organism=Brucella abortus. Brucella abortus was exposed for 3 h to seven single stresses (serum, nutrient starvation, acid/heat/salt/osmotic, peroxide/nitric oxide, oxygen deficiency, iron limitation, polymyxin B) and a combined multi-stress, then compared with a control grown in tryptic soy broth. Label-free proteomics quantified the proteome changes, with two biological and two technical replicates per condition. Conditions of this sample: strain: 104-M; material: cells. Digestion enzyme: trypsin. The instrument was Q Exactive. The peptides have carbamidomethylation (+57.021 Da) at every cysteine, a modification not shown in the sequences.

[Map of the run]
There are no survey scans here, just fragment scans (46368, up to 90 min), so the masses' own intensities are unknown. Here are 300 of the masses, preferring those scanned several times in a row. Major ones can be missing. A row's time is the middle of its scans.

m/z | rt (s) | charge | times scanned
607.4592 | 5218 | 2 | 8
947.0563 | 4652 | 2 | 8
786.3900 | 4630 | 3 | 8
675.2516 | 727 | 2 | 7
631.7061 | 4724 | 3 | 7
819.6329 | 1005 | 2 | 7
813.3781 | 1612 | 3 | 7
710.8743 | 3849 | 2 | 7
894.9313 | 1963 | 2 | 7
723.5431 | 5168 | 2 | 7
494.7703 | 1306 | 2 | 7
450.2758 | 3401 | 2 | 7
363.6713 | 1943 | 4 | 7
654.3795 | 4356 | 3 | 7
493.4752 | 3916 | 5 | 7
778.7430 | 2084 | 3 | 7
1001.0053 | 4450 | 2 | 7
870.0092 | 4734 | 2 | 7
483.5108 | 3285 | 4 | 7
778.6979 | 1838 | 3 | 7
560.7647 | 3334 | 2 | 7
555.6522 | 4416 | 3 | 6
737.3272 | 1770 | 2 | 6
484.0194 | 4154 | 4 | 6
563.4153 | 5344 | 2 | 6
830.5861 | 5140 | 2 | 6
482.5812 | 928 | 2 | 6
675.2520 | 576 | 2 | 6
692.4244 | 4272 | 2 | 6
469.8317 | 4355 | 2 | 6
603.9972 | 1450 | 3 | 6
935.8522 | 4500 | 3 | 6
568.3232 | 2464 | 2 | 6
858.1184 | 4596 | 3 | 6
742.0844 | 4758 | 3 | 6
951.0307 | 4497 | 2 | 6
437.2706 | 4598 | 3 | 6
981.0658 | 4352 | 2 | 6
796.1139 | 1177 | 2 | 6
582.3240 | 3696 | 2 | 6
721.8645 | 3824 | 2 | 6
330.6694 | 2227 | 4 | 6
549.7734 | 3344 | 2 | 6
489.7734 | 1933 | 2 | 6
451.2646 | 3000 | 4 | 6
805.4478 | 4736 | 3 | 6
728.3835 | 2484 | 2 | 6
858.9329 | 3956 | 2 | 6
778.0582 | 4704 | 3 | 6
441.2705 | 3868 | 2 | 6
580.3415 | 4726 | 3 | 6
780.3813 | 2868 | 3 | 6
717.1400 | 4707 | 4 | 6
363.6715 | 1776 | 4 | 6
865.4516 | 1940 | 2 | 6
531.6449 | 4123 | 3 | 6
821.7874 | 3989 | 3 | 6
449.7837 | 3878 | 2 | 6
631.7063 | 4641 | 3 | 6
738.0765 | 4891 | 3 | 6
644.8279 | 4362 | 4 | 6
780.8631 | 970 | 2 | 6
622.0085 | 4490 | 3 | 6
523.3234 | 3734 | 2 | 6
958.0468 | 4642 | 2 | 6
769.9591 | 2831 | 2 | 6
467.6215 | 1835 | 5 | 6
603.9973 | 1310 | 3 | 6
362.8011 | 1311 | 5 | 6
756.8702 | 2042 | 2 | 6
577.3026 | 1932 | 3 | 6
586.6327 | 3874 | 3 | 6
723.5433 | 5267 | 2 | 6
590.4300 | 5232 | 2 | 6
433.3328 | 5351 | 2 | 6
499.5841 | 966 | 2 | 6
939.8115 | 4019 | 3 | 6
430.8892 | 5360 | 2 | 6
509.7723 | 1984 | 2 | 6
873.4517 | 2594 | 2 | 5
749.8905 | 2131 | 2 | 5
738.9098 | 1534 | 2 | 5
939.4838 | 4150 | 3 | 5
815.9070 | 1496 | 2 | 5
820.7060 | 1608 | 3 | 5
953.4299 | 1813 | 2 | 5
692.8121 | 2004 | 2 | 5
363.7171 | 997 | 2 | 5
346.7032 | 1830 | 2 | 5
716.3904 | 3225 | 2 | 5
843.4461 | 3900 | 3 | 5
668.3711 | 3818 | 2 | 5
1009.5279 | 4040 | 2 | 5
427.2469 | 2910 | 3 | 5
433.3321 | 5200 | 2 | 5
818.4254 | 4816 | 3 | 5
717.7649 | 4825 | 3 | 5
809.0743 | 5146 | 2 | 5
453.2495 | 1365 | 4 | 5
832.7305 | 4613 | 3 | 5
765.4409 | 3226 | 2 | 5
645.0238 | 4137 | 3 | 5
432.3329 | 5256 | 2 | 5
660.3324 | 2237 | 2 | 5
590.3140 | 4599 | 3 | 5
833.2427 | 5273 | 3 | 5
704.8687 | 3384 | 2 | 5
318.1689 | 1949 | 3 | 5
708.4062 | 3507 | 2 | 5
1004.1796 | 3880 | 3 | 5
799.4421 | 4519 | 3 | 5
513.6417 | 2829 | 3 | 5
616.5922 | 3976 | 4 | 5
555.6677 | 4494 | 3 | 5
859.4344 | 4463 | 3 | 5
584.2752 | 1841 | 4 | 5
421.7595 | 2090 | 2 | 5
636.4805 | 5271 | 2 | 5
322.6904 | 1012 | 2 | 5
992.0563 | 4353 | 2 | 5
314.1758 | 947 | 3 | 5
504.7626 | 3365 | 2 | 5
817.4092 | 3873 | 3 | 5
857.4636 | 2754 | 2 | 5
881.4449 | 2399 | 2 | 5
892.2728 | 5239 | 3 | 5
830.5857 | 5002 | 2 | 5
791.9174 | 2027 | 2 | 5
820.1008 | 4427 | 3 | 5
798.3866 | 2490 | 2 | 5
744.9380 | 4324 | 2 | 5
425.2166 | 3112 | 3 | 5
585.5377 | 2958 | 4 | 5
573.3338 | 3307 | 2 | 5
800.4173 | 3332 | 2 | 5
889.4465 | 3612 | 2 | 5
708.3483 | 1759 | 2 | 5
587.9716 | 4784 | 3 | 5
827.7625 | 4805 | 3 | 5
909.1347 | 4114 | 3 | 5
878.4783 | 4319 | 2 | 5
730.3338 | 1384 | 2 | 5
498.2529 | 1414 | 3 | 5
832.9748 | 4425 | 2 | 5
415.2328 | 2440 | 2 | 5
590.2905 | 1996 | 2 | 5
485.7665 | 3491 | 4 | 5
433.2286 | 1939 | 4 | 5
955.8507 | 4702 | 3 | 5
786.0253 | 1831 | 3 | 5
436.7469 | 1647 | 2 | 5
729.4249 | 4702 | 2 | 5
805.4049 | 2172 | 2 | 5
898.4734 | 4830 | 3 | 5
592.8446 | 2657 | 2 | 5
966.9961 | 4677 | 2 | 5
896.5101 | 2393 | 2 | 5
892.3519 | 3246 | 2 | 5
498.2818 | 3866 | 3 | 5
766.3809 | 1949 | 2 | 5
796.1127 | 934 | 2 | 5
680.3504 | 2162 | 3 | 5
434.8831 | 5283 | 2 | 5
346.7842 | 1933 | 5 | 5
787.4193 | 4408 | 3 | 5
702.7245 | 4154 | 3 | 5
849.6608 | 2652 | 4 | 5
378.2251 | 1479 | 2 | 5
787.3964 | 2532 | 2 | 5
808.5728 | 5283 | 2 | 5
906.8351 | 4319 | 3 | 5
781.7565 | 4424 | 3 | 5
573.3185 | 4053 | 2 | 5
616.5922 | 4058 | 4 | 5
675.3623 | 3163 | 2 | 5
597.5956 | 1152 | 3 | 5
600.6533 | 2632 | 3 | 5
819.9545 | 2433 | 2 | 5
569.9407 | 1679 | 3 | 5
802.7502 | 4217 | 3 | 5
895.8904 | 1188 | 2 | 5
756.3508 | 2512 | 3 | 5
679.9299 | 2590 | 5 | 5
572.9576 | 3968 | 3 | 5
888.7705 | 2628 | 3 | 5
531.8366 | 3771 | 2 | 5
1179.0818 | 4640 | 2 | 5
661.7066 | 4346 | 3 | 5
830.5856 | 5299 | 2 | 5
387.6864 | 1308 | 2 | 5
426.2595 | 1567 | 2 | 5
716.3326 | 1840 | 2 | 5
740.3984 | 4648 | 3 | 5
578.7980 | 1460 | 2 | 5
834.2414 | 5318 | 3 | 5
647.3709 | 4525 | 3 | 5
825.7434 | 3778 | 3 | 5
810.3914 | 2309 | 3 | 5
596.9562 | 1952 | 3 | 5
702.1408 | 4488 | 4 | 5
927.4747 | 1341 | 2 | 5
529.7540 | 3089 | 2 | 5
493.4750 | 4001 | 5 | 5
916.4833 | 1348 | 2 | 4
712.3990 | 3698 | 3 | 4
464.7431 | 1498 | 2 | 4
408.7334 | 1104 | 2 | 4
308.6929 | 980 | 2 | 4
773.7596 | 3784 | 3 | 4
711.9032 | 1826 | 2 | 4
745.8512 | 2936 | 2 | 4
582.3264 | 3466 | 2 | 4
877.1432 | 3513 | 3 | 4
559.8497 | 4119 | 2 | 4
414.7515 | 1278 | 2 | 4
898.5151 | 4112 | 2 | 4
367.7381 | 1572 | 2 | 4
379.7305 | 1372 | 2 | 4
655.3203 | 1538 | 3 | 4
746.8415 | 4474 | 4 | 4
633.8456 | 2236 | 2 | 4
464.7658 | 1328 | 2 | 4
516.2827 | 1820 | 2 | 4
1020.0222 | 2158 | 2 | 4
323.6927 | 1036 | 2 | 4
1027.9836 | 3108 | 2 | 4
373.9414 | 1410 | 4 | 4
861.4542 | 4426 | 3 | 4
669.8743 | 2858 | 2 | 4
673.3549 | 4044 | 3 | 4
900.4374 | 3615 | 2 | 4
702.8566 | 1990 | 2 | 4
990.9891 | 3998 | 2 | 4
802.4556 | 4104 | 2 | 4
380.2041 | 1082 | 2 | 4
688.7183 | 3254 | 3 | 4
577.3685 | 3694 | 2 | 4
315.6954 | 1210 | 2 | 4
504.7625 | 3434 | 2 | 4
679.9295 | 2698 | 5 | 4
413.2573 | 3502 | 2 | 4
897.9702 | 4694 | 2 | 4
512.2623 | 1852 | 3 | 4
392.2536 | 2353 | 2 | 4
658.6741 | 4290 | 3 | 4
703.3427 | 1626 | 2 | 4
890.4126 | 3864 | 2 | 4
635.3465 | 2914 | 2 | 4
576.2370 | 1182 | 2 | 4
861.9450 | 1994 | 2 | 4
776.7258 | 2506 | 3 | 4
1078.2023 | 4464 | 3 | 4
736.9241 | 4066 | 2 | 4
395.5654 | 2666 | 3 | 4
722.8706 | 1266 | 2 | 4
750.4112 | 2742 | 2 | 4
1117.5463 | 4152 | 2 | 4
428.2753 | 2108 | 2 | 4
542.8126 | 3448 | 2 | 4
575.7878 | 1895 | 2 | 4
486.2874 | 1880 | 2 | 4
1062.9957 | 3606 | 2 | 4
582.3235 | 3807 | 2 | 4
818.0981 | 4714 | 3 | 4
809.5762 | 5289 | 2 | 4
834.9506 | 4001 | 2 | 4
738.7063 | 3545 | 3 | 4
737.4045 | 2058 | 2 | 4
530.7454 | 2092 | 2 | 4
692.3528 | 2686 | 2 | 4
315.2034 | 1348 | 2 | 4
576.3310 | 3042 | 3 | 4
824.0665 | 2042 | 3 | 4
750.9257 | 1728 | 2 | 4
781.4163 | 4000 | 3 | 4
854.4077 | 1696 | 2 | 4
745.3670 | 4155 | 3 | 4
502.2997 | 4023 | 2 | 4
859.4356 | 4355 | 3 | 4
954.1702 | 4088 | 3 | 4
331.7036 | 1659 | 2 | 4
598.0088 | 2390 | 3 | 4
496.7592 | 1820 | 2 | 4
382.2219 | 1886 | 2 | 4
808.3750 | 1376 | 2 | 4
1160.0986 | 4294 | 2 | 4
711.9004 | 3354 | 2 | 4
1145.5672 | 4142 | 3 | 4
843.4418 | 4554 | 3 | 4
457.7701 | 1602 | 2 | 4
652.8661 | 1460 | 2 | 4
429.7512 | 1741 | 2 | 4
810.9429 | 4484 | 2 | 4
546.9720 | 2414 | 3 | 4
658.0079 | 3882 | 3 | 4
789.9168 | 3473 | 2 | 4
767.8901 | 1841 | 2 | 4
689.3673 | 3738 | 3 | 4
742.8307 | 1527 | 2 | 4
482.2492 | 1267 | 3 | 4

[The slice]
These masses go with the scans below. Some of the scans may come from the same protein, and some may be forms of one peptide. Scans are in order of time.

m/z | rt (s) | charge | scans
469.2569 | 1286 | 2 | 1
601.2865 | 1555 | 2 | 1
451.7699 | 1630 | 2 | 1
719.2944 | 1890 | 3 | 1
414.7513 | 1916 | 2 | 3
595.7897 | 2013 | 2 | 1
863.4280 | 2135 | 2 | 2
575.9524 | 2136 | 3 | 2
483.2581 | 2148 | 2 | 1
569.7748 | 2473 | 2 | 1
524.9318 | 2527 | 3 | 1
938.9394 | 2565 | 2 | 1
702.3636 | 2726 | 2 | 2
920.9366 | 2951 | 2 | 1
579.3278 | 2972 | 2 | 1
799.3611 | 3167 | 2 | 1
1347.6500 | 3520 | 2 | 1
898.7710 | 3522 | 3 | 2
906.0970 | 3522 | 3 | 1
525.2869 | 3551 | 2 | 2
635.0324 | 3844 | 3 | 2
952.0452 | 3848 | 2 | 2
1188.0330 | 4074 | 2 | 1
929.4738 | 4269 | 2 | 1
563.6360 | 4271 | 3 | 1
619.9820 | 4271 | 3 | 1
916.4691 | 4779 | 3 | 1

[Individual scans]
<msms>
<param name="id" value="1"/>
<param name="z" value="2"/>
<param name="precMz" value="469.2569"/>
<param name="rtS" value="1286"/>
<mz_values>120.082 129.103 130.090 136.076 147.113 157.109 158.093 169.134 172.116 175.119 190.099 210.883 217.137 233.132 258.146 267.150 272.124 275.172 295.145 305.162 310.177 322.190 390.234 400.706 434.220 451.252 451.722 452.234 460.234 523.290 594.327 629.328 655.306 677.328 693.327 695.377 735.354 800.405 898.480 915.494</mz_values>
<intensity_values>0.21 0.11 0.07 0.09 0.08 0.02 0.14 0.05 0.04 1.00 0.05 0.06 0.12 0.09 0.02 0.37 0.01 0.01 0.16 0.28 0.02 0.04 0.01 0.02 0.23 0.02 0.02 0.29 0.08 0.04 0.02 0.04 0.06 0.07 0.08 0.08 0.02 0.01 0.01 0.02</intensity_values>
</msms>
Proposed peptide: unassigned

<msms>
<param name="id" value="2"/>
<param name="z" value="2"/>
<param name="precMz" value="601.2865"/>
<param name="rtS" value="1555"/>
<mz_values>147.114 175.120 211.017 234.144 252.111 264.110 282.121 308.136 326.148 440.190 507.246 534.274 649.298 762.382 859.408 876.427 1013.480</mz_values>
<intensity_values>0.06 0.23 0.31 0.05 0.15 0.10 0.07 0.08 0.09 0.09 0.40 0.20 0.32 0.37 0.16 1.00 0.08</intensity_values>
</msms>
Proposed peptide: STHNIDEMVR [99%]
Protein: sn-glycerol-3-phosphate import ATP-binding protein UgpC (ugpC, Q578E9)
Fragment assignments: 175.120: y1, 534.274: y4, 649.298: y5, 762.382: y6, 876.427: y7, 1013.480: y8, 507.246: y8 2+, 326.148: b3, 440.190: b4, 859.408: y7-NH3, 308.136: b3-H2O, 252.111: int HN

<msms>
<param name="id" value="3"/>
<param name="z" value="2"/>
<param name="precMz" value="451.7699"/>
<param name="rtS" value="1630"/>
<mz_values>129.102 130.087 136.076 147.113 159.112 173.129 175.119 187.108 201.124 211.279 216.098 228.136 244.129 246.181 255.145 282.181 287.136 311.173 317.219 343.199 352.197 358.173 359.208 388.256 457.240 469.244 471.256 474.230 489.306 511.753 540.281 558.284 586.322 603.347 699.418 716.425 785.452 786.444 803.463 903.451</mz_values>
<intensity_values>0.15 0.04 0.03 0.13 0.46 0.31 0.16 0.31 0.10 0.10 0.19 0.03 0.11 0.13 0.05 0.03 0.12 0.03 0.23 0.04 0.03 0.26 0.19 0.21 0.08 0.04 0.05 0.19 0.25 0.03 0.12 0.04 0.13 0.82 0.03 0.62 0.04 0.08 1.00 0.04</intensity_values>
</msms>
Proposed peptide: VSINTAAVK [99%]
Protein: Imidazole glycerol phosphate synthase subunit HisF (hisF, Q57AH3)
Fragment assignments: 147.113: y1, 246.181: y2, 317.219: y3, 388.256: y4, 489.306: y5, 603.347: y6, 716.425: y7, 803.463: y8, 187.108: b2, 586.322: b6, 129.102: y1-H2O, 130.087: y1-NH3, 785.452: y8-H2O, 786.444: y8-NH3, 282.181: b3-H2O, 159.112: a2, 173.129: int SI-CO, 201.124: int SI, 216.098: int NT, 228.136: int IN, 244.129: int TAA, 287.136: int NTA, 343.199: int TAAV, 358.173: int NTAA

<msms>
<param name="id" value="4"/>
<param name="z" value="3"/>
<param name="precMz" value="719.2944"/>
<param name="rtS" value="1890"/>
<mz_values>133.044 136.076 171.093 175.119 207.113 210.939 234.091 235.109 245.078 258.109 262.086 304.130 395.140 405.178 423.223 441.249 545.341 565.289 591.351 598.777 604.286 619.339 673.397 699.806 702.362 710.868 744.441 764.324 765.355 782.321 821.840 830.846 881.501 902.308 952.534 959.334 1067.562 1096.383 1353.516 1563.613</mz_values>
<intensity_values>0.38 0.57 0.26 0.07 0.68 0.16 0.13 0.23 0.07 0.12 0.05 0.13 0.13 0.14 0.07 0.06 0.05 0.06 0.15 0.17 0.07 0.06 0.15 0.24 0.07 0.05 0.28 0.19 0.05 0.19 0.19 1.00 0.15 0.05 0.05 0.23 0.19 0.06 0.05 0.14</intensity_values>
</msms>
Proposed peptide: AYCTPPLDAAHGGAGHDSDED [90%]
Protein: Acyl-[acyl-carrier-protein]--UDP-N-acetylglucosamine O-acyltransferase (lpxA, P0C110)
Fragment assignments: 902.308: y9, 959.334: y10, 1096.383: y11, 1353.516: y14, 1563.613: y16, 782.321: y16 2+, 830.846: y17 2+, 235.109: b2, 395.140: b3, 245.078: y2-H2O, 821.840: y17-H2O 2+, 207.113: a2, 234.091: int CT-CO, 262.086: int CT, 423.223: int PPLD, 133.044: immonium C(cam), 136.076: immonium Y
Further peaks fit a co-eluting peptide: AEGLDAHAQSVAIR, charge 2, m/z 719.38; its peaks: 175.119: y1, 258.109: b3, 545.341: y5, 673.397: y6, 744.441: y7, 765.355: b8, 881.501: y8, 952.534: y9, 1067.562: y10

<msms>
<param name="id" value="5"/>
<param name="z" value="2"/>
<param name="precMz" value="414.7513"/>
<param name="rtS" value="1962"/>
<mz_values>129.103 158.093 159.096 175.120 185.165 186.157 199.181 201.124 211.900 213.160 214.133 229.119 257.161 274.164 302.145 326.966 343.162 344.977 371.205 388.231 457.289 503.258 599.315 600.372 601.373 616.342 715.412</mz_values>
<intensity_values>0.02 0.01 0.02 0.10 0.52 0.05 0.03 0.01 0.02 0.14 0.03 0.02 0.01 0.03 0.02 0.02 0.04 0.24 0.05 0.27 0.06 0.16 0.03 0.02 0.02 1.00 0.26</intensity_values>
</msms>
Proposed peptide: IVLDNVR [99%]
Protein: sn-glycerol-3-phosphate import ATP-binding protein UgpC (ugpC, Q578E9)
Fragment assignments: 175.120: y1, 388.231: y3, 503.258: y4, 616.342: y5, 715.412: y6, 213.160: b2, 158.093: y1-NH3, 257.161: y2-NH3, 371.205: y3-NH3, 599.315: y5-NH3, 185.165: a2, 201.124: int LD-CO, 229.119: int LD, 343.162: int LDN

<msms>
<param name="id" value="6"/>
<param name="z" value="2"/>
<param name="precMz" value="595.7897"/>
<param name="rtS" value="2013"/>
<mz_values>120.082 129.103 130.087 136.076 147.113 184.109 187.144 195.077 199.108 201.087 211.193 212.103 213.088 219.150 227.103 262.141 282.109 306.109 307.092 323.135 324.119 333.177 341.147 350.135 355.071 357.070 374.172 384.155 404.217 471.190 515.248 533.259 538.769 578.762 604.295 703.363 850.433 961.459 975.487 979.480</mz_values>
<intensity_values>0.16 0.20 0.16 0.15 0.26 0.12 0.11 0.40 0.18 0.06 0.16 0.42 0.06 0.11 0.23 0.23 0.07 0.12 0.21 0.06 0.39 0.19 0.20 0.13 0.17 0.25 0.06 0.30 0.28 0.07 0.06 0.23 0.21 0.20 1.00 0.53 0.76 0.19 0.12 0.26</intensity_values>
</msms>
Proposed peptide: NPEFVAEAADK [99%]
Protein: Imidazole glycerol phosphate synthase subunit HisF (hisF, Q57AH3)
Fragment assignments: 147.113: y1, 262.141: y2, 333.177: y3, 404.217: y4, 533.259: y5, 604.295: y6, 703.363: y7, 850.433: y8, 979.480: y9, 538.769: y10 2+, 212.103: b2, 341.147: b3, 129.103: y1-H2O, 130.087: y1-NH3, 515.248: y5-H2O, 961.459: y9-H2O, 195.077: b2-NH3, 323.135: b3-H2O, 324.119: b3-NH3, 471.190: b4-NH3, 184.109: a2, 199.108: int PE-CO, 201.087: int AE, 227.103: int PE, 374.172: int PEF, 120.082: immonium F

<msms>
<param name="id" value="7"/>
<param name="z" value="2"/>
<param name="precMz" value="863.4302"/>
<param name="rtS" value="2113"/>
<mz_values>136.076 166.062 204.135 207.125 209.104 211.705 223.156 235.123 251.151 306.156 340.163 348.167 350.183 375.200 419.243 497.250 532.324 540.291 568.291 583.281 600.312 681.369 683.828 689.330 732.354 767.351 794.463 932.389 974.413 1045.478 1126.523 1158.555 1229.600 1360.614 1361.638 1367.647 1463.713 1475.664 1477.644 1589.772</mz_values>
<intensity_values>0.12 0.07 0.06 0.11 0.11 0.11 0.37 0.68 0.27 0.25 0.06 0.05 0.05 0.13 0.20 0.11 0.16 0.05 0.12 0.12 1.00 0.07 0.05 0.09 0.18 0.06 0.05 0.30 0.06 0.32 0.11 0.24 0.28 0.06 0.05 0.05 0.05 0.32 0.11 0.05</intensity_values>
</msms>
Proposed peptide: VYPHAILGCDPQNNK [90%]
Protein: Acyl-[acyl-carrier-protein]--UDP-N-acetylglucosamine O-acyltransferase (lpxA, P0C110)
Fragment assignments: 375.200: y3, 600.312: y5, 932.389: y8, 1045.478: y9, 1158.555: y10, 1229.600: y11, 683.828: y12 2+, 1463.713: y13, 732.354: y13 2+, 497.250: b4, 568.291: b5, 681.369: b6, 794.463: b7, 1126.523: b10, 583.281: y5-NH3, 540.291: a5, 209.104: int HA, 306.156: int PHA, 340.163: int PQN, 419.243: int PHAI, 532.324: int PHAIL, 136.076: immonium Y

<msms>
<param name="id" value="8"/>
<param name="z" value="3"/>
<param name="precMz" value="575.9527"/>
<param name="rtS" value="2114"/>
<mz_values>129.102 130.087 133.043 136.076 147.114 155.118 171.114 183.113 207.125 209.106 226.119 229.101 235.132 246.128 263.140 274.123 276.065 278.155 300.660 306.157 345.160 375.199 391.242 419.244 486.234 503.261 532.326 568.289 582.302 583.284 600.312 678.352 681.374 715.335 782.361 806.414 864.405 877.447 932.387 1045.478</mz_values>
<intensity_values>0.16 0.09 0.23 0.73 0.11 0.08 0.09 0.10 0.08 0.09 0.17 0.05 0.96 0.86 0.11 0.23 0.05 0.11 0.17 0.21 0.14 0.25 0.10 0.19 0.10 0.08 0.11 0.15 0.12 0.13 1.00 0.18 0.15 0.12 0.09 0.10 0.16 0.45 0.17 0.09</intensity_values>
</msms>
The same neutral mass as scan 7, at another charge and at about the same time. The peaks in common include that scan's b5, b6, y3, y5, y8 and y9.
Proposed peptide: VYPHAILGCDPQNNK [99%]
Protein: Acyl-[acyl-carrier-protein]--UDP-N-acetylglucosamine O-acyltransferase (lpxA, P0C110)
Fragment assignments: 147.114: y1, 375.199: y3, 503.261: y4, 600.312: y5, 300.660: y5 2+, 715.335: y6, 932.387: y8, 1045.478: y9, 263.140: b2, 568.289: b5, 681.374: b6, 129.102: y1-H2O, 130.087: y1-NH3, 486.234: y4-NH3, 583.284: y5-NH3, 171.114: int LG, 209.106: int HA, 226.119: int PQ, 276.065: int CD, 306.157: int PHA, 419.244: int PHAI, 532.326: int PHAIL, 133.043: immonium C(cam), 136.076: immonium Y

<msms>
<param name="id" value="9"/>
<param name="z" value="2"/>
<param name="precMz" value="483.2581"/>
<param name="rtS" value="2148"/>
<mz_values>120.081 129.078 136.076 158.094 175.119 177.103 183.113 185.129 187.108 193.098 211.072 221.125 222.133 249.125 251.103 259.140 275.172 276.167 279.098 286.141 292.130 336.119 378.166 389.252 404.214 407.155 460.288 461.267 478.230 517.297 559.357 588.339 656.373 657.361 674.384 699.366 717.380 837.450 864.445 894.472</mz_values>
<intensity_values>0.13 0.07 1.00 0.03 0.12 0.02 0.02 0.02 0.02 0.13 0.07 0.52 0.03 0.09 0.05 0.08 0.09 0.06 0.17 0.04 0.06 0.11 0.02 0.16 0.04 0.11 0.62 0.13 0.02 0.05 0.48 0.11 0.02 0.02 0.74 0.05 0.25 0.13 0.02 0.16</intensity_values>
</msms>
Proposed peptide: AGYDVALTR [99%]
Protein: Imidazole glycerol phosphate synthase subunit HisF (hisF, Q57AH3)
Fragment assignments: 175.119: y1, 276.167: y2, 389.252: y3, 460.288: y4, 559.357: y5, 674.384: y6, 837.450: y7, 894.472: y8, 292.130: b3, 407.155: b4, 158.094: y1-NH3, 259.140: y2-NH3, 222.133: y4-NH3 2+, 656.373: y6-H2O, 657.361: y6-NH3, 185.129: int AL, 251.103: int YD-CO, 279.098: int YD, 286.141: int DVA, 336.119: int GYD, 136.076: immonium Y
Further peaks fit a co-eluting peptide: TFEALEGAK, charge 2, m/z 483.25; its peaks: 249.125: b2, 275.172: y3, 378.166: b3, 404.214: y4, 517.297: y5, 588.339: y6, 717.380: y7, 864.445: y8

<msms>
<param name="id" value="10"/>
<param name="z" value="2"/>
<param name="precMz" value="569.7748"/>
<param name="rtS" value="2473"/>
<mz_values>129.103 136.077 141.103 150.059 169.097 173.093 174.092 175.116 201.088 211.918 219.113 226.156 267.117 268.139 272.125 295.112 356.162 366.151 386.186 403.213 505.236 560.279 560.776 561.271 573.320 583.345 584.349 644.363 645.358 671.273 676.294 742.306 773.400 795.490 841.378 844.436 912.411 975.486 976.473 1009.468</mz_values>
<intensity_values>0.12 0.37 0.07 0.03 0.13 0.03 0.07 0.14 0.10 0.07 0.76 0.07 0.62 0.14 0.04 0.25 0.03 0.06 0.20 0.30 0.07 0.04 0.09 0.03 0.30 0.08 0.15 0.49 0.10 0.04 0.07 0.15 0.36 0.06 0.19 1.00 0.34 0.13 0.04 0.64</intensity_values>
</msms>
Proposed peptide: YMAEAGIPMR [99%]
Protein: Imidazole glycerol phosphate synthase subunit HisF (hisF, Q57AH3)
Fragment assignments: 403.213: y3, 573.320: y5, 644.363: y6, 773.400: y7, 844.436: y8, 975.486: y9, 295.112: b2, 366.151: b3, 386.186: y3-NH3, 267.117: a2, 173.093: int AE-CO, 201.088: int AE, 272.125: int AEA, 136.077: immonium Y

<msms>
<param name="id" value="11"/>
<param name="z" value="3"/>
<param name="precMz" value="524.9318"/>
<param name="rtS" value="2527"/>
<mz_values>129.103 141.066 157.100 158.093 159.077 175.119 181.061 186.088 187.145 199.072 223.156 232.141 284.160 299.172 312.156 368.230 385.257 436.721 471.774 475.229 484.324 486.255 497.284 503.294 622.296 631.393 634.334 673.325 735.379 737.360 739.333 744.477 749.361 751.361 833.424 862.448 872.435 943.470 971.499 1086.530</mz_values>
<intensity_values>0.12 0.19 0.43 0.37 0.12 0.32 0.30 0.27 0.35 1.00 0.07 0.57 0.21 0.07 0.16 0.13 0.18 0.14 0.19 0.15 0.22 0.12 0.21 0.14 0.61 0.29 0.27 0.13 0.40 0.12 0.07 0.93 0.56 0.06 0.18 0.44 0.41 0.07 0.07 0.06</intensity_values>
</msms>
Proposed peptide: VGASATDVHIFGADGR [99%]
Protein: sn-glycerol-3-phosphate import ATP-binding protein UgpC (ugpC, Q578E9)
Fragment assignments: 175.119: y1, 232.141: y2, 475.229: y5, 622.296: y6, 735.379: y7, 872.435: y8, 436.721: y8 2+, 971.499: y9, 486.255: y9 2+, 1086.530: y10, 673.325: y13 2+, 737.360: y15 2+, 157.100: b2, 158.093: y1-NH3, 129.103: a2, 497.284: int VHIF
Further peaks fit a co-eluting peptide: NALDMSQLR, charge 2, m/z 524.27; its peaks: 186.088: b2, 299.172: b3, 503.294: y4, 634.334: y5, 749.361: y6, 862.448: y7

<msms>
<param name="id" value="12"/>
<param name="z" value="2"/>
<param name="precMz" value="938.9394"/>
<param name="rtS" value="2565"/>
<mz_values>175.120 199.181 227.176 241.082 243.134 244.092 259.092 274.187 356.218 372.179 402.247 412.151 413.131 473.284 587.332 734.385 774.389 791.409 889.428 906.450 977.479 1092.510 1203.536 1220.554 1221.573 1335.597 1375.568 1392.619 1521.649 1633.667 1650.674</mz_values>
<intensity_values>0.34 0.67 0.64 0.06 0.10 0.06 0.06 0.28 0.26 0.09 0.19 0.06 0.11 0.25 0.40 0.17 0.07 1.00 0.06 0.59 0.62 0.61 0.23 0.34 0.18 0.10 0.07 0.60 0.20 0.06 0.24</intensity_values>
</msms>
Proposed peptide: ILEEGDQDADGFNAQVR [99%]
Protein: sn-glycerol-3-phosphate import ATP-binding protein UgpC (ugpC, Q578E9)
Fragment assignments: 175.120: y1, 274.187: y2, 402.247: y3, 473.284: y4, 587.332: y5, 734.385: y6, 791.409: y7, 906.450: y8, 977.479: y9, 1092.510: y10, 1220.554: y11, 1335.597: y12, 1392.619: y13, 1521.649: y14, 1650.674: y15, 227.176: b2, 356.218: b3, 774.389: y7-NH3, 889.428: y8-NH3, 1203.536: y11-NH3, 1375.568: y13-NH3, 1633.667: y15-NH3, 199.181: a2, 241.082: int EE-H2O, 243.134: int LE, 244.092: int DQ, 259.092: int EE, 372.179: int LEE

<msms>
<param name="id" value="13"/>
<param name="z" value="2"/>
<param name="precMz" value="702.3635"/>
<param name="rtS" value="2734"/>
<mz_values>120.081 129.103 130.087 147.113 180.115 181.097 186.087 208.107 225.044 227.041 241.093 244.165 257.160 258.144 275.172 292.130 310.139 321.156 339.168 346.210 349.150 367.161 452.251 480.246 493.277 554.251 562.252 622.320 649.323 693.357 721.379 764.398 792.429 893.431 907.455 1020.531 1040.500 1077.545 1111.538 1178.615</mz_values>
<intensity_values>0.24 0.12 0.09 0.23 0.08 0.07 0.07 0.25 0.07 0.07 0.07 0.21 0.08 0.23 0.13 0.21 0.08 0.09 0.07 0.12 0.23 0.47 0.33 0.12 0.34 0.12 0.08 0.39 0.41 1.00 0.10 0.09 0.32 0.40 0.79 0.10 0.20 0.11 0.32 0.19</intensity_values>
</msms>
Proposed peptide: QPTGIDAVEFAQK [99%]
Protein: Imidazole glycerol phosphate synthase subunit HisF (hisF, Q57AH3)
Fragment assignments: 147.113: y1, 275.172: y2, 346.210: y3, 493.277: y4, 622.320: y5, 792.429: y7, 907.455: y8, 1020.531: y9, 1178.615: y11, 129.103: y1-H2O, 130.087: y1-NH3, 257.160: y2-H2O, 258.144: y2-NH3, 208.107: b2-H2O, 310.139: b3-NH3, 367.161: b4-NH3, 480.246: b5-NH3, 764.398: b8-H2O, 893.431: b9-H2O, 1040.500: b10-H2O, 1111.538: b11-H2O, 693.357: parent-H2O 2+, 120.081: immonium F

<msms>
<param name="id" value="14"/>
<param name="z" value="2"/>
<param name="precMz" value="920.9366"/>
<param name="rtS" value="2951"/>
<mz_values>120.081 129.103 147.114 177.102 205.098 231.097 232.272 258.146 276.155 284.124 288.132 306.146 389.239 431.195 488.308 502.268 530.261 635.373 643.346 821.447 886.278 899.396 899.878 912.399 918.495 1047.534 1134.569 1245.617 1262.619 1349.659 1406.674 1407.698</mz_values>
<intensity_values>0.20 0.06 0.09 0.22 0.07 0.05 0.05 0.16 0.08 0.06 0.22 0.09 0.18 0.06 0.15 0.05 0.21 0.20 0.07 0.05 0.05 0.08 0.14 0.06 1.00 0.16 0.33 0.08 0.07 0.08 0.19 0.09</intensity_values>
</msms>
Proposed peptide: GFTEGSQSEPGEFVIEK [99%]
Protein: ferredoxin--NADP(+) reductase (fpr, Q57F28)
Fragment assignments: 147.114: y1, 276.155: y2, 389.239: y3, 488.308: y4, 635.373: y5, 821.447: y7, 918.495: y8, 1047.534: y9, 1134.569: y10, 1262.619: y11, 1349.659: y12, 1406.674: y13, 205.098: b2, 306.146: b3, 129.103: y1-H2O, 258.146: y2-H2O, 1245.617: y11-NH3, 288.132: b3-H2O, 177.102: a2, 231.097: int TE, 284.124: int EPG, 431.195: int PGEF, 530.261: int PGEFV, 643.346: int PGEFVI, 120.081: immonium F

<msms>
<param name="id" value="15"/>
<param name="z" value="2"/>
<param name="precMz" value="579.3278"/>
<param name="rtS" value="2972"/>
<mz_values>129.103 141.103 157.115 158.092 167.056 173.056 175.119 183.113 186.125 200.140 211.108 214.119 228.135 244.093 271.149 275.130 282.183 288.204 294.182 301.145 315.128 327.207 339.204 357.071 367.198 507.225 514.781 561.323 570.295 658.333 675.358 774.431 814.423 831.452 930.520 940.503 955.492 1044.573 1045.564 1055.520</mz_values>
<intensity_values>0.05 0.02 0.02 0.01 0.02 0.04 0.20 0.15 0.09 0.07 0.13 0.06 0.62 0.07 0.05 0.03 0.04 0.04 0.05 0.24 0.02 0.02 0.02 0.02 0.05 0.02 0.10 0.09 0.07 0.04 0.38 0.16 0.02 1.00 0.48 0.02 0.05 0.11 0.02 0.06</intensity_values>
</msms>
Proposed peptide: LNVGVNCIIR [99%]
Protein: Acyl-[acyl-carrier-protein]--UDP-N-acetylglucosamine O-acyltransferase (lpxA, P0C110)
Fragment assignments: 175.119: y1, 288.204: y2, 561.323: y4, 675.358: y5, 774.431: y6, 831.452: y7, 930.520: y8, 1044.573: y9, 228.135: b2, 327.207: b3, 158.092: y1-NH3, 658.333: y5-NH3, 814.423: y7-NH3, 211.108: b2-NH3, 367.198: b4-NH3, 200.140: a2, 186.125: int NV-CO, 214.119: int NV

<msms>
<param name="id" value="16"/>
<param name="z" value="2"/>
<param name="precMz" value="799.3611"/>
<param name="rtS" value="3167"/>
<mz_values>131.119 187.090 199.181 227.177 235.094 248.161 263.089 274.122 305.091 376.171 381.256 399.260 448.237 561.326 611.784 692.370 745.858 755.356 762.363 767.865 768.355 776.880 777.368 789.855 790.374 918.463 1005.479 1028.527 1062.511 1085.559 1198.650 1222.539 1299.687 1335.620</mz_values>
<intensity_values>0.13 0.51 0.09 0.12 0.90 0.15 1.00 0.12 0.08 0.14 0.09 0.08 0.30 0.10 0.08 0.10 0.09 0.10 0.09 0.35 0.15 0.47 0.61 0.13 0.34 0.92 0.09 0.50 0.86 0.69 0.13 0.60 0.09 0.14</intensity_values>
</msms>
Proposed peptide: MMLCGSPEMLAETK [99%]
Protein: ferredoxin--NADP(+) reductase (fpr, Q57F28)
Fragment assignments: 248.161: y2, 448.237: y4, 561.326: y5, 692.370: y6, 918.463: y8, 1005.479: y9, 1062.511: y10, 1222.539: y11, 611.784: y11 2+, 1335.620: y12, 263.089: b2, 376.171: b3, 235.094: a2, 274.122: int LC, 305.091: int CGS
Further peaks fit a co-eluting peptide: ILATLGPASGEEAVIR, charge 2, m/z 798.95; its peaks: 227.177: b2, 399.260: b4, 1085.559: y11, 1198.650: y12, 1299.687: y13

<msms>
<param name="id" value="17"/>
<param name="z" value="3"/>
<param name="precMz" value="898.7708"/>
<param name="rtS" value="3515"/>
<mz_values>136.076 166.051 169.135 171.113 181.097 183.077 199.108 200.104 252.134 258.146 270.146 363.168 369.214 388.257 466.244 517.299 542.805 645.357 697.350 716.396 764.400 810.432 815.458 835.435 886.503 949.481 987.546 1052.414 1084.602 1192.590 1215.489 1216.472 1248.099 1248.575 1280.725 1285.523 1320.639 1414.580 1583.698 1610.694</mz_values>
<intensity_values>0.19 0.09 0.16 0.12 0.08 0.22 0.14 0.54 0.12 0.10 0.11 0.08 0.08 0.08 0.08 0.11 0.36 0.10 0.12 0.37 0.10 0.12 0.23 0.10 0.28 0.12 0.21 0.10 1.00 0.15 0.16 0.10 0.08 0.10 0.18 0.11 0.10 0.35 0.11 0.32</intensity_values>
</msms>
Proposed peptide: AQYTMQFDHYEPVPTAVAQEIQK [99%]
Protein: Elongation factor G (fusA, Q57CQ5)
Fragment assignments: 388.257: y3, 517.299: y4, 645.357: y5, 716.396: y6, 815.458: y7, 886.503: y8, 987.546: y9, 1084.602: y10, 542.805: y10 2+, 1280.725: y12, 1248.099: y21 2+, 200.104: b2, 363.168: b3, 1285.523: b10, 1414.580: b11, 1610.694: b13, 258.146: y2-NH3, 183.077: b2-NH3, 171.113: int AV, 181.097: int PT-H2O, 199.108: int PT, 252.134: int PTA-H2O, 270.146: int PTA, 369.214: int VPTA, 136.076: immonium Y

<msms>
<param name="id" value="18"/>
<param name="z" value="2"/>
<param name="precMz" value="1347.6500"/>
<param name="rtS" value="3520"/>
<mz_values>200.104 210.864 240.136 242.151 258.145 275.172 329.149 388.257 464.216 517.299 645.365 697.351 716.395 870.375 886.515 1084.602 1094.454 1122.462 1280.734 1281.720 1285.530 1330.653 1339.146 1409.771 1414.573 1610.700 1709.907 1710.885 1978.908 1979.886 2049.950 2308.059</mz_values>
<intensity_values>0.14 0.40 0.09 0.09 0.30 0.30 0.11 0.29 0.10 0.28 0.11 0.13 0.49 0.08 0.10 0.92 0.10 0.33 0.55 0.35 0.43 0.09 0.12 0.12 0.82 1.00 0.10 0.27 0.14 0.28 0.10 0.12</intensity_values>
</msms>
Same neutral mass as scan 17, in a different charge state and at about the same time. Recurring here: that scan's b13, y3, y4, y5, y6, y8, y10 and y12.
Proposed peptide: AQYTMQFDHYEPVPTAVAQEIQK [99%]
Protein: Elongation factor G (fusA, Q57CQ5)
Fragment assignments: 275.172: y2, 388.257: y3, 517.299: y4, 645.365: y5, 716.395: y6, 886.515: y8, 1084.602: y10, 1280.734: y12, 1409.771: y13, 1709.907: y15, 200.104: b2, 464.216: b4, 870.375: b7, 1122.462: b9, 1285.530: b10, 1414.573: b11, 1610.700: b13, 1978.908: b17, 2049.950: b18, 258.145: y2-NH3, 1339.146: parent-NH3 2+, 242.151: int IQ, 329.149: int AQE

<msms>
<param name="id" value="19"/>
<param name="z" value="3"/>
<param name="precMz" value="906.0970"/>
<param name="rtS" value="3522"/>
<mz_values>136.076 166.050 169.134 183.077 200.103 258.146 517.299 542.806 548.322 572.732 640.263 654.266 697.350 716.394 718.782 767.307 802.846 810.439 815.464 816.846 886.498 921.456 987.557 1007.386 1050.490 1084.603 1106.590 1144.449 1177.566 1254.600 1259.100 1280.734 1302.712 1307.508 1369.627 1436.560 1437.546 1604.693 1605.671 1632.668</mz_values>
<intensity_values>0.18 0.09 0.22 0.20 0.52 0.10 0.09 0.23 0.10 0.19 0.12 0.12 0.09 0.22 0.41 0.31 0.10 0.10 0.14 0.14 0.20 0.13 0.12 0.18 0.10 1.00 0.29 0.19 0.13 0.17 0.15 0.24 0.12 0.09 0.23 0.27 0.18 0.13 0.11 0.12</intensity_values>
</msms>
Compared with scan 17, the neutral mass is about 21.98 Da heavier. Shared peaks include that scan's y4, y6, y7, y8, y9, y10, y10 2+ and y12. Shifted by that mass, divided by the ion's charge: that scan's b10 to 1307.508, b11 to 1436.560, b13 to 1632.668, y21 2+ to 1259.100.
Proposed peptide: AQYTMQFDHYEPVPTAVAQEIQK, carrying a sodium ion in place of a proton (+21.982 Da) at an undetermined site [90%]
Protein: Elongation factor G (fusA, Q57CQ5)
Fragment assignments: 517.299: y4, 716.394: y6, 815.464: y7, 886.498: y8, 987.557: y9, 1084.603: y10, 542.806: y10 2+, 1280.734: y12, 1177.566: y20 2+, 1259.100: y21 2+, 200.103: b2, 1007.386: b8, 1144.449: b9, 572.732: b9 2+, 1307.508: b10, 654.266: b10 2+, 1436.560: b11, 718.782: b11 2+, 767.307: b12 2+, 1632.668: b13, 816.846: b13 2+, 258.146: y2-NH3, 183.077: b2-NH3, 1604.693: a13, 136.076: immonium Y

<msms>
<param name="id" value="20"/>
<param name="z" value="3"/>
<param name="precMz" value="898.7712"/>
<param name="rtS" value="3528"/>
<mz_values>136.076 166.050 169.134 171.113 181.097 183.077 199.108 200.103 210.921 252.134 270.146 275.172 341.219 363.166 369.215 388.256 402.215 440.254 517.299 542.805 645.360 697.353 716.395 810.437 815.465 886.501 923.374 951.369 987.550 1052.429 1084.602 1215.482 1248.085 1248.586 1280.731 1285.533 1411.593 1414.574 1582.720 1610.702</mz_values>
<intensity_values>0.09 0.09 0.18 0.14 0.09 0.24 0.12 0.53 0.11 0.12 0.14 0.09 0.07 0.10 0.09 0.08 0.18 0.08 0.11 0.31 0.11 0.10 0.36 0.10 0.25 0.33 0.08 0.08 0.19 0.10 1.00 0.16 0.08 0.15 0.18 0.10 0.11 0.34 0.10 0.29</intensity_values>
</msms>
Same precursor as scan 17 and at about the same time. The peaks in common include scan 17's y5, y6, y7, y8, y9, y10, y10 2+ and y12.
Proposed peptide: AQYTMQFDHYEPVPTAVAQEIQK [99%]
Protein: Elongation factor G (fusA, Q57CQ5)
Fragment assignments: 275.172: y2, 388.256: y3, 517.299: y4, 645.360: y5, 716.395: y6, 815.465: y7, 886.501: y8, 987.550: y9, 1084.602: y10, 542.805: y10 2+, 1280.731: y12, 200.103: b2, 363.166: b3, 1285.533: b10, 1414.574: b11, 1610.702: b13, 183.077: b2-NH3, 171.113: int AV, 181.097: int PT-H2O, 199.108: int PT, 252.134: int PTA-H2O, 270.146: int PTA, 369.215: int VPTA, 440.254: int PTAVA, 136.076: immonium Y

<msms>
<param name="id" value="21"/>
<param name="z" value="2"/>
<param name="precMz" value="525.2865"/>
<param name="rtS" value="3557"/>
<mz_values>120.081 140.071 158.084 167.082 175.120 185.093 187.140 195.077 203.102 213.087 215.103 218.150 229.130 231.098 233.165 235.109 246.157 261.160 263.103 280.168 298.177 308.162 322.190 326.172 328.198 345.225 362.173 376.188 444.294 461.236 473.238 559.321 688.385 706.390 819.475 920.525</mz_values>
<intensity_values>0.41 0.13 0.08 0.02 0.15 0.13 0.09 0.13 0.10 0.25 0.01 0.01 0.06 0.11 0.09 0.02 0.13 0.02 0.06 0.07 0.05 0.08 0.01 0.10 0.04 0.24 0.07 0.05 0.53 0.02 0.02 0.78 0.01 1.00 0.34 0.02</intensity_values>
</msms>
Proposed peptide: ETIFDVVAR [99%]
Protein: Imidazole glycerol phosphate synthase subunit HisF (hisF, Q57AH3)
Fragment assignments: 175.120: y1, 246.157: y2, 345.225: y3, 444.294: y4, 559.321: y5, 706.390: y6, 819.475: y7, 920.525: y8, 231.098: b2, 229.130: y2-NH3, 328.198: y3-NH3, 688.385: y6-H2O, 213.087: b2-H2O, 326.172: b3-H2O, 473.238: b4-H2O, 203.102: a2, 215.103: int DV, 233.165: int IF-CO, 235.109: int FD-CO, 261.160: int IF, 263.103: int FD, 362.173: int FDV, 376.188: int IFD, 120.081: immonium F

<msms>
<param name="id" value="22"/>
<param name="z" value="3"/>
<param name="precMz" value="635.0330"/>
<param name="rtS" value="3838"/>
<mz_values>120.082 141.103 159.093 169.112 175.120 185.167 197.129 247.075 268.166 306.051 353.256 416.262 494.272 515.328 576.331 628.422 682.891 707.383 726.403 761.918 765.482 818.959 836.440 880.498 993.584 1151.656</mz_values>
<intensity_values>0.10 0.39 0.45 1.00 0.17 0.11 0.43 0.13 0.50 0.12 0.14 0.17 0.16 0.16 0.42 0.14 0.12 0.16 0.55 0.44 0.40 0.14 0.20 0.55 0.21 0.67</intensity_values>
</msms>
Proposed peptide: APVIASGGVGTLDHLVAGIR [99%]
Protein: Imidazole glycerol phosphate synthase subunit HisF (hisF, Q57AH3)
Fragment assignments: 175.120: y1, 416.262: y4, 515.328: y5, 628.422: y6, 765.482: y7, 880.498: y8, 993.584: y9, 1151.656: y11, 576.331: y11 2+, 682.891: y14 2+, 726.403: y15 2+, 761.918: y16 2+, 268.166: b3, 141.103: a2, 197.129: int PV

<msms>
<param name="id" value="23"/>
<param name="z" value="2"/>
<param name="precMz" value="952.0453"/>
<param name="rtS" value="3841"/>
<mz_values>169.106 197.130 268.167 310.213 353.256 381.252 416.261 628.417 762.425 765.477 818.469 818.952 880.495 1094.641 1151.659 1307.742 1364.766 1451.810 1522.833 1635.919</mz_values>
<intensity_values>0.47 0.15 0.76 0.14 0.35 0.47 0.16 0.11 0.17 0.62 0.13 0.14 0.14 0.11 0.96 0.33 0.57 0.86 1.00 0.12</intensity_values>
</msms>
The same neutral mass as scan 22, in a different charge state and at about the same time. Shared peaks include scan 22's b3, y4, y6, y7, y8 and y11.
Proposed peptide: APVIASGGVGTLDHLVAGIR [99%]
Protein: Imidazole glycerol phosphate synthase subunit HisF (hisF, Q57AH3)
Fragment assignments: 416.261: y4, 628.417: y6, 765.477: y7, 880.495: y8, 1094.641: y10, 1151.659: y11, 1307.742: y13, 1364.766: y14, 1451.810: y15, 1522.833: y16, 1635.919: y17, 818.469: y17 2+, 268.167: b3, 381.252: b4, 353.256: a4, 197.130: int PV, 310.213: int PVI

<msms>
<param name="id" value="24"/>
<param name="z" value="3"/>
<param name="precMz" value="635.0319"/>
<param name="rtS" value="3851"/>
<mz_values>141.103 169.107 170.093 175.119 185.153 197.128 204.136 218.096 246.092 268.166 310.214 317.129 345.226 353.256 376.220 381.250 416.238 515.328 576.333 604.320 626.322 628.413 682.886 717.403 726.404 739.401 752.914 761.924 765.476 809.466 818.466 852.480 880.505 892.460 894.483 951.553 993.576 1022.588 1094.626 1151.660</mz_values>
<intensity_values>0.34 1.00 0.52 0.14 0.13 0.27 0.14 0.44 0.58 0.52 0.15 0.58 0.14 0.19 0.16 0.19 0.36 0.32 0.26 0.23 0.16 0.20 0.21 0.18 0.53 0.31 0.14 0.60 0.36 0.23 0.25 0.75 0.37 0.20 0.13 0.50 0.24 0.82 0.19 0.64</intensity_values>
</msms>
Same neutral mass as scan 23, in a different charge state and at about the same time. Recurring here: that scan's b3, b4, y6, y7, y8, y10, y11 and y17 2+.
Proposed peptide: APVIASGGVGTLDHLVAGIR [99%]
Protein: Imidazole glycerol phosphate synthase subunit HisF (hisF, Q57AH3)
Fragment assignments: 175.119: y1, 345.226: y3, 515.328: y5, 628.413: y6, 765.476: y7, 880.505: y8, 993.576: y9, 1094.626: y10, 1151.660: y11, 576.333: y11 2+, 682.886: y14 2+, 726.404: y15 2+, 761.924: y16 2+, 818.466: y17 2+, 268.166: b3, 381.250: b4, 809.466: b10, 717.403: y15-H2O 2+, 752.914: y16-H2O 2+, 141.103: a2, 353.256: a4, 197.128: int PV, 310.214: int PVI

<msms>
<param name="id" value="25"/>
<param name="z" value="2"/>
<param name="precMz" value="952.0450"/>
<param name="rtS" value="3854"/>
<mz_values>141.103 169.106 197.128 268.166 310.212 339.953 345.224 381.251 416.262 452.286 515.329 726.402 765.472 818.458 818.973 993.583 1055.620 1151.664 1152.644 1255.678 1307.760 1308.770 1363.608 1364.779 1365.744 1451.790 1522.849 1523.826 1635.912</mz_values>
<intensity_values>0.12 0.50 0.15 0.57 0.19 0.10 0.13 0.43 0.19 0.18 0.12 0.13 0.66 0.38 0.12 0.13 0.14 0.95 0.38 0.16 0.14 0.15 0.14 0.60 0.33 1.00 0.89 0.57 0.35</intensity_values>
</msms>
The same precursor as scan 23 and at about the same time. Shared peaks include scan 23's y7, y11, y13, y14, y15, y16, y17 and y17 2+.
Proposed peptide: APVIASGGVGTLDHLVAGIR [99%]
Protein: Imidazole glycerol phosphate synthase subunit HisF (hisF, Q57AH3)
Fragment assignments: 345.224: y3, 416.262: y4, 515.329: y5, 765.472: y7, 993.583: y9, 1151.664: y11, 1307.760: y13, 1364.779: y14, 1451.790: y15, 726.402: y15 2+, 1522.849: y16, 1635.912: y17, 818.458: y17 2+, 268.166: b3, 381.251: b4, 452.286: b5, 141.103: a2, 197.128: int PV, 310.212: int PVI, 1308.770: y13 isotope

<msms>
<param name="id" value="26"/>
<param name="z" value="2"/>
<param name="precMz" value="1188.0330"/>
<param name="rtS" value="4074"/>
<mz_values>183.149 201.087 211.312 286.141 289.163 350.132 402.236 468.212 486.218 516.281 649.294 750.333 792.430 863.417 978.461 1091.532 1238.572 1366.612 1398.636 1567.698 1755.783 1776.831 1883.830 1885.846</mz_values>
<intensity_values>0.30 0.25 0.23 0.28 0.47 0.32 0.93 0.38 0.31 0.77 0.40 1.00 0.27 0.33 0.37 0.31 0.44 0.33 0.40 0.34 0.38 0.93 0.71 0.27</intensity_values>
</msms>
Proposed peptide: AYDAAGADELCFLDITASSDNR [90%]
Protein: Imidazole glycerol phosphate synthase subunit HisF (hisF, Q57AH3)
Fragment assignments: 289.163: y2, 649.294: y6, 750.333: y7, 863.417: y8, 978.461: y9, 1091.532: y10, 1398.636: y12, 1755.783: y15, 1883.830: y17, 350.132: b3
Further peaks fit a co-eluting peptide: EALGDLPIAENCNWYINPTGK, charge 2, m/z 1188.07; its peaks: 201.087: b2, 402.236: y4, 486.218: b5, 1366.612: y11, 1776.831: y15

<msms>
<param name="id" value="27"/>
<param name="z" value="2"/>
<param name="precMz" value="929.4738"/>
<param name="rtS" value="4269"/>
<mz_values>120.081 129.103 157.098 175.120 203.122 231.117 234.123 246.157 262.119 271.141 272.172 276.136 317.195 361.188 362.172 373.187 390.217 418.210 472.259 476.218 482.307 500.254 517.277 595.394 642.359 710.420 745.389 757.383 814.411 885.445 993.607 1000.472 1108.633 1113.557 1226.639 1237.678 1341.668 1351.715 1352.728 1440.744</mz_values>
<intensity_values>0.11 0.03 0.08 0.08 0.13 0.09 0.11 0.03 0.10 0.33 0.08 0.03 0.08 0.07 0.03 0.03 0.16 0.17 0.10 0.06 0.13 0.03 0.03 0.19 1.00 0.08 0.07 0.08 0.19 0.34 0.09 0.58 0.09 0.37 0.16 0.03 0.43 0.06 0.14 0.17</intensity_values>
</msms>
Proposed peptide: GVNFVDLIDAGDPVEAAR [99%]
Protein: Imidazole glycerol phosphate synthase subunit HisF (hisF, Q57AH3)
Fragment assignments: 175.120: y1, 246.157: y2, 317.195: y3, 642.359: y6, 757.383: y7, 814.411: y8, 885.445: y9, 1000.472: y10, 1113.557: y11, 1226.639: y12, 1341.668: y13, 1440.744: y14, 157.098: b2, 271.141: b3, 418.210: b4, 517.277: b5, 745.389: b7, 500.254: b5-NH3, 129.103: a2, 390.217: a4, 234.123: int NF-CO, 262.119: int NF, 361.188: int VNF, 362.172: int FVD, 476.218: int NFVD, 120.081: immonium F

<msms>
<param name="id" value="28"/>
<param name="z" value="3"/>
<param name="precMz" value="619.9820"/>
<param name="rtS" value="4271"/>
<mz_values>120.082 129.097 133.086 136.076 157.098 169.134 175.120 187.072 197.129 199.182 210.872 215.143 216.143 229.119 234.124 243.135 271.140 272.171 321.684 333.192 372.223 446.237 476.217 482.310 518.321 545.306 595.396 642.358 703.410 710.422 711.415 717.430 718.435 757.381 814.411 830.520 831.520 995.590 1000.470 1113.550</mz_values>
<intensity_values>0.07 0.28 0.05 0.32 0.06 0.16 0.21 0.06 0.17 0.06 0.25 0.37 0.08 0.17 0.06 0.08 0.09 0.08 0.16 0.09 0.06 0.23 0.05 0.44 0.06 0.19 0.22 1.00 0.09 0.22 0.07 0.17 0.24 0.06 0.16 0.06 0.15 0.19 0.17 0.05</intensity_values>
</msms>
The same neutral mass as scan 27, at another charge and at about the same time. Recurring here: scan 27's b2, b3, y1, y6, y7, y8, y10 and y11.
Proposed peptide: GVNFVDLIDAGDPVEAAR [99%]
Protein: Imidazole glycerol phosphate synthase subunit HisF (hisF, Q57AH3)
Fragment assignments: 175.120: y1, 446.237: y4, 545.306: y5, 642.358: y6, 321.684: y6 2+, 757.381: y7, 814.411: y8, 1000.470: y10, 1113.550: y11, 157.098: b2, 271.140: b3, 476.217: int NFVD, 120.082: immonium F

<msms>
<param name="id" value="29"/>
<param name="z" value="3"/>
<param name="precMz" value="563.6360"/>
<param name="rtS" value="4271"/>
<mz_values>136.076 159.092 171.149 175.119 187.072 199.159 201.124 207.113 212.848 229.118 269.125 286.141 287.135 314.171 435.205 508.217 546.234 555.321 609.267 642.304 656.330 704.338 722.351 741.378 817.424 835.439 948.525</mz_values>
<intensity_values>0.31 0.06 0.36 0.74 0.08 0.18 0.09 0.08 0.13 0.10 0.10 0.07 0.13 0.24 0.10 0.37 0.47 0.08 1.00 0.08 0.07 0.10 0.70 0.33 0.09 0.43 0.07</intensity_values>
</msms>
Proposed peptide: VVDLGAGEILLTSMDR [99%]
Protein: Imidazole glycerol phosphate synthase subunit HisF (hisF, Q57AH3)
Fragment assignments: 175.119: y1, 508.217: y4, 609.267: y5, 722.351: y6, 835.439: y7, 948.525: y8, 314.171: b3, 555.321: b6, 741.378: b8, 704.338: y6-H2O, 817.424: y7-H2O, 171.149: a2, 187.072: int GE, 201.124: int DL-CO, 229.118: int DL, 286.141: int DLG

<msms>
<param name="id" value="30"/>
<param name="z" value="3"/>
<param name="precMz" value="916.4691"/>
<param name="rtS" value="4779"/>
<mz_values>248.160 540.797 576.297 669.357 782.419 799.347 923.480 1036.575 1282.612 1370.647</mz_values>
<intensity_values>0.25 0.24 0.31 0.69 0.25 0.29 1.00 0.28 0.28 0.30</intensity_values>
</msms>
Proposed peptide: AQDVLAAIPDSPTVSDMISFINVDTK [60%]
Protein: Acyl-[acyl-carrier-protein]--UDP-N-acetylglucosamine O-acyltransferase (lpxA, P0C110), if the peptide is right
Fragment assignments: 248.160: y2, 576.297: y5, 923.480: y8, 1036.575: y9, 669.357: b7

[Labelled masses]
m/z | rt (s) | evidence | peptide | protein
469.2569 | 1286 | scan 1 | unknown | -
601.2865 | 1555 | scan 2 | STHNIDEMVR | ugpC
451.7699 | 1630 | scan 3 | VSINTAAVK | hisF
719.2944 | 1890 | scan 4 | AYCTPPLDAAHGGAGHDSDED | lpxA
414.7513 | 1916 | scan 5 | IVLDNVR | ugpC
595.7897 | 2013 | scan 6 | NPEFVAEAADK | hisF
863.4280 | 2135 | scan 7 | VYPHAILGCDPQNNK | lpxA
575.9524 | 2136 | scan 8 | VYPHAILGCDPQNNK | lpxA
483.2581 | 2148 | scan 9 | AGYDVALTR | hisF
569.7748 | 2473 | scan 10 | YMAEAGIPMR | hisF
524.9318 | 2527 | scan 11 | VGASATDVHIFGADGR | ugpC
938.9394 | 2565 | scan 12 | ILEEGDQDADGFNAQVR | ugpC
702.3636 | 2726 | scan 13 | QPTGIDAVEFAQK | hisF
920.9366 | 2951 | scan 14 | GFTEGSQSEPGEFVIEK | fpr
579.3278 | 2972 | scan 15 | LNVGVNCIIR | lpxA
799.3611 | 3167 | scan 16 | MMLCGSPEMLAETK | fpr
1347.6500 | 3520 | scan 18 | AQYTMQFDHYEPVPTAVAQEIQK | fusA
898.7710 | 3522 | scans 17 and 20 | AQYTMQFDHYEPVPTAVAQEIQK | fusA
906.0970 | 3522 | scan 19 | AQYTMQFDHYEPVPTAVAQEIQK, carrying a sodium ion in place of a proton (+21.982 Da) at an undetermined site | fusA
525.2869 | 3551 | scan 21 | ETIFDVVAR | hisF
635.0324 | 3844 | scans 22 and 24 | APVIASGGVGTLDHLVAGIR | hisF
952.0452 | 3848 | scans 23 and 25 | APVIASGGVGTLDHLVAGIR | hisF
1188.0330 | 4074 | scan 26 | AYDAAGADELCFLDITASSDNR | hisF
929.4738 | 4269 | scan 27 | GVNFVDLIDAGDPVEAAR | hisF
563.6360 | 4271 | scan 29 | VVDLGAGEILLTSMDR | hisF
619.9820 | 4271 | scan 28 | GVNFVDLIDAGDPVEAAR | hisF
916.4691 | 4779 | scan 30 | AQDVLAAIPDSPTVSDMISFINVDTK (uncertain) | lpxA, if the peptide is right

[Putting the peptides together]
- Scans 2, 5, 11 and 12: 4 peptides of sn-glycerol-3-phosphate import ATP-binding protein UgpC (ugpC, Q578E9). These scans cover residues 4-10, 275-291 and 322-347 of its 351 residues.
- Scans 3, 6, 9, 10, 13, 21, 22, 23, 24, 25, 26, 27, 28 and 29: 10 peptides of Imidazole glycerol phosphate synthase subunit HisF (hisF, Q57AH3). These scans cover residues 21-69, 101-120, 153-181, 186-194, 202-221 and 247-256 of its 261 residues.
- Scans 4, 7, 8 and 15: 3 peptides of Acyl-[acyl-carrier-protein]--UDP-N-acetylglucosamine O-acyltransferase (lpxA, P0C110). These scans cover residues 60-74, 82-91 and 258-278 of its 278 residues. Scan 30 may belong here too.
- Scans 14 and 16: 2 peptides of ferredoxin--NADP(+) reductase (fpr, Q57F28). These scans cover residues 217-230 and 237-253 of its 258 residues.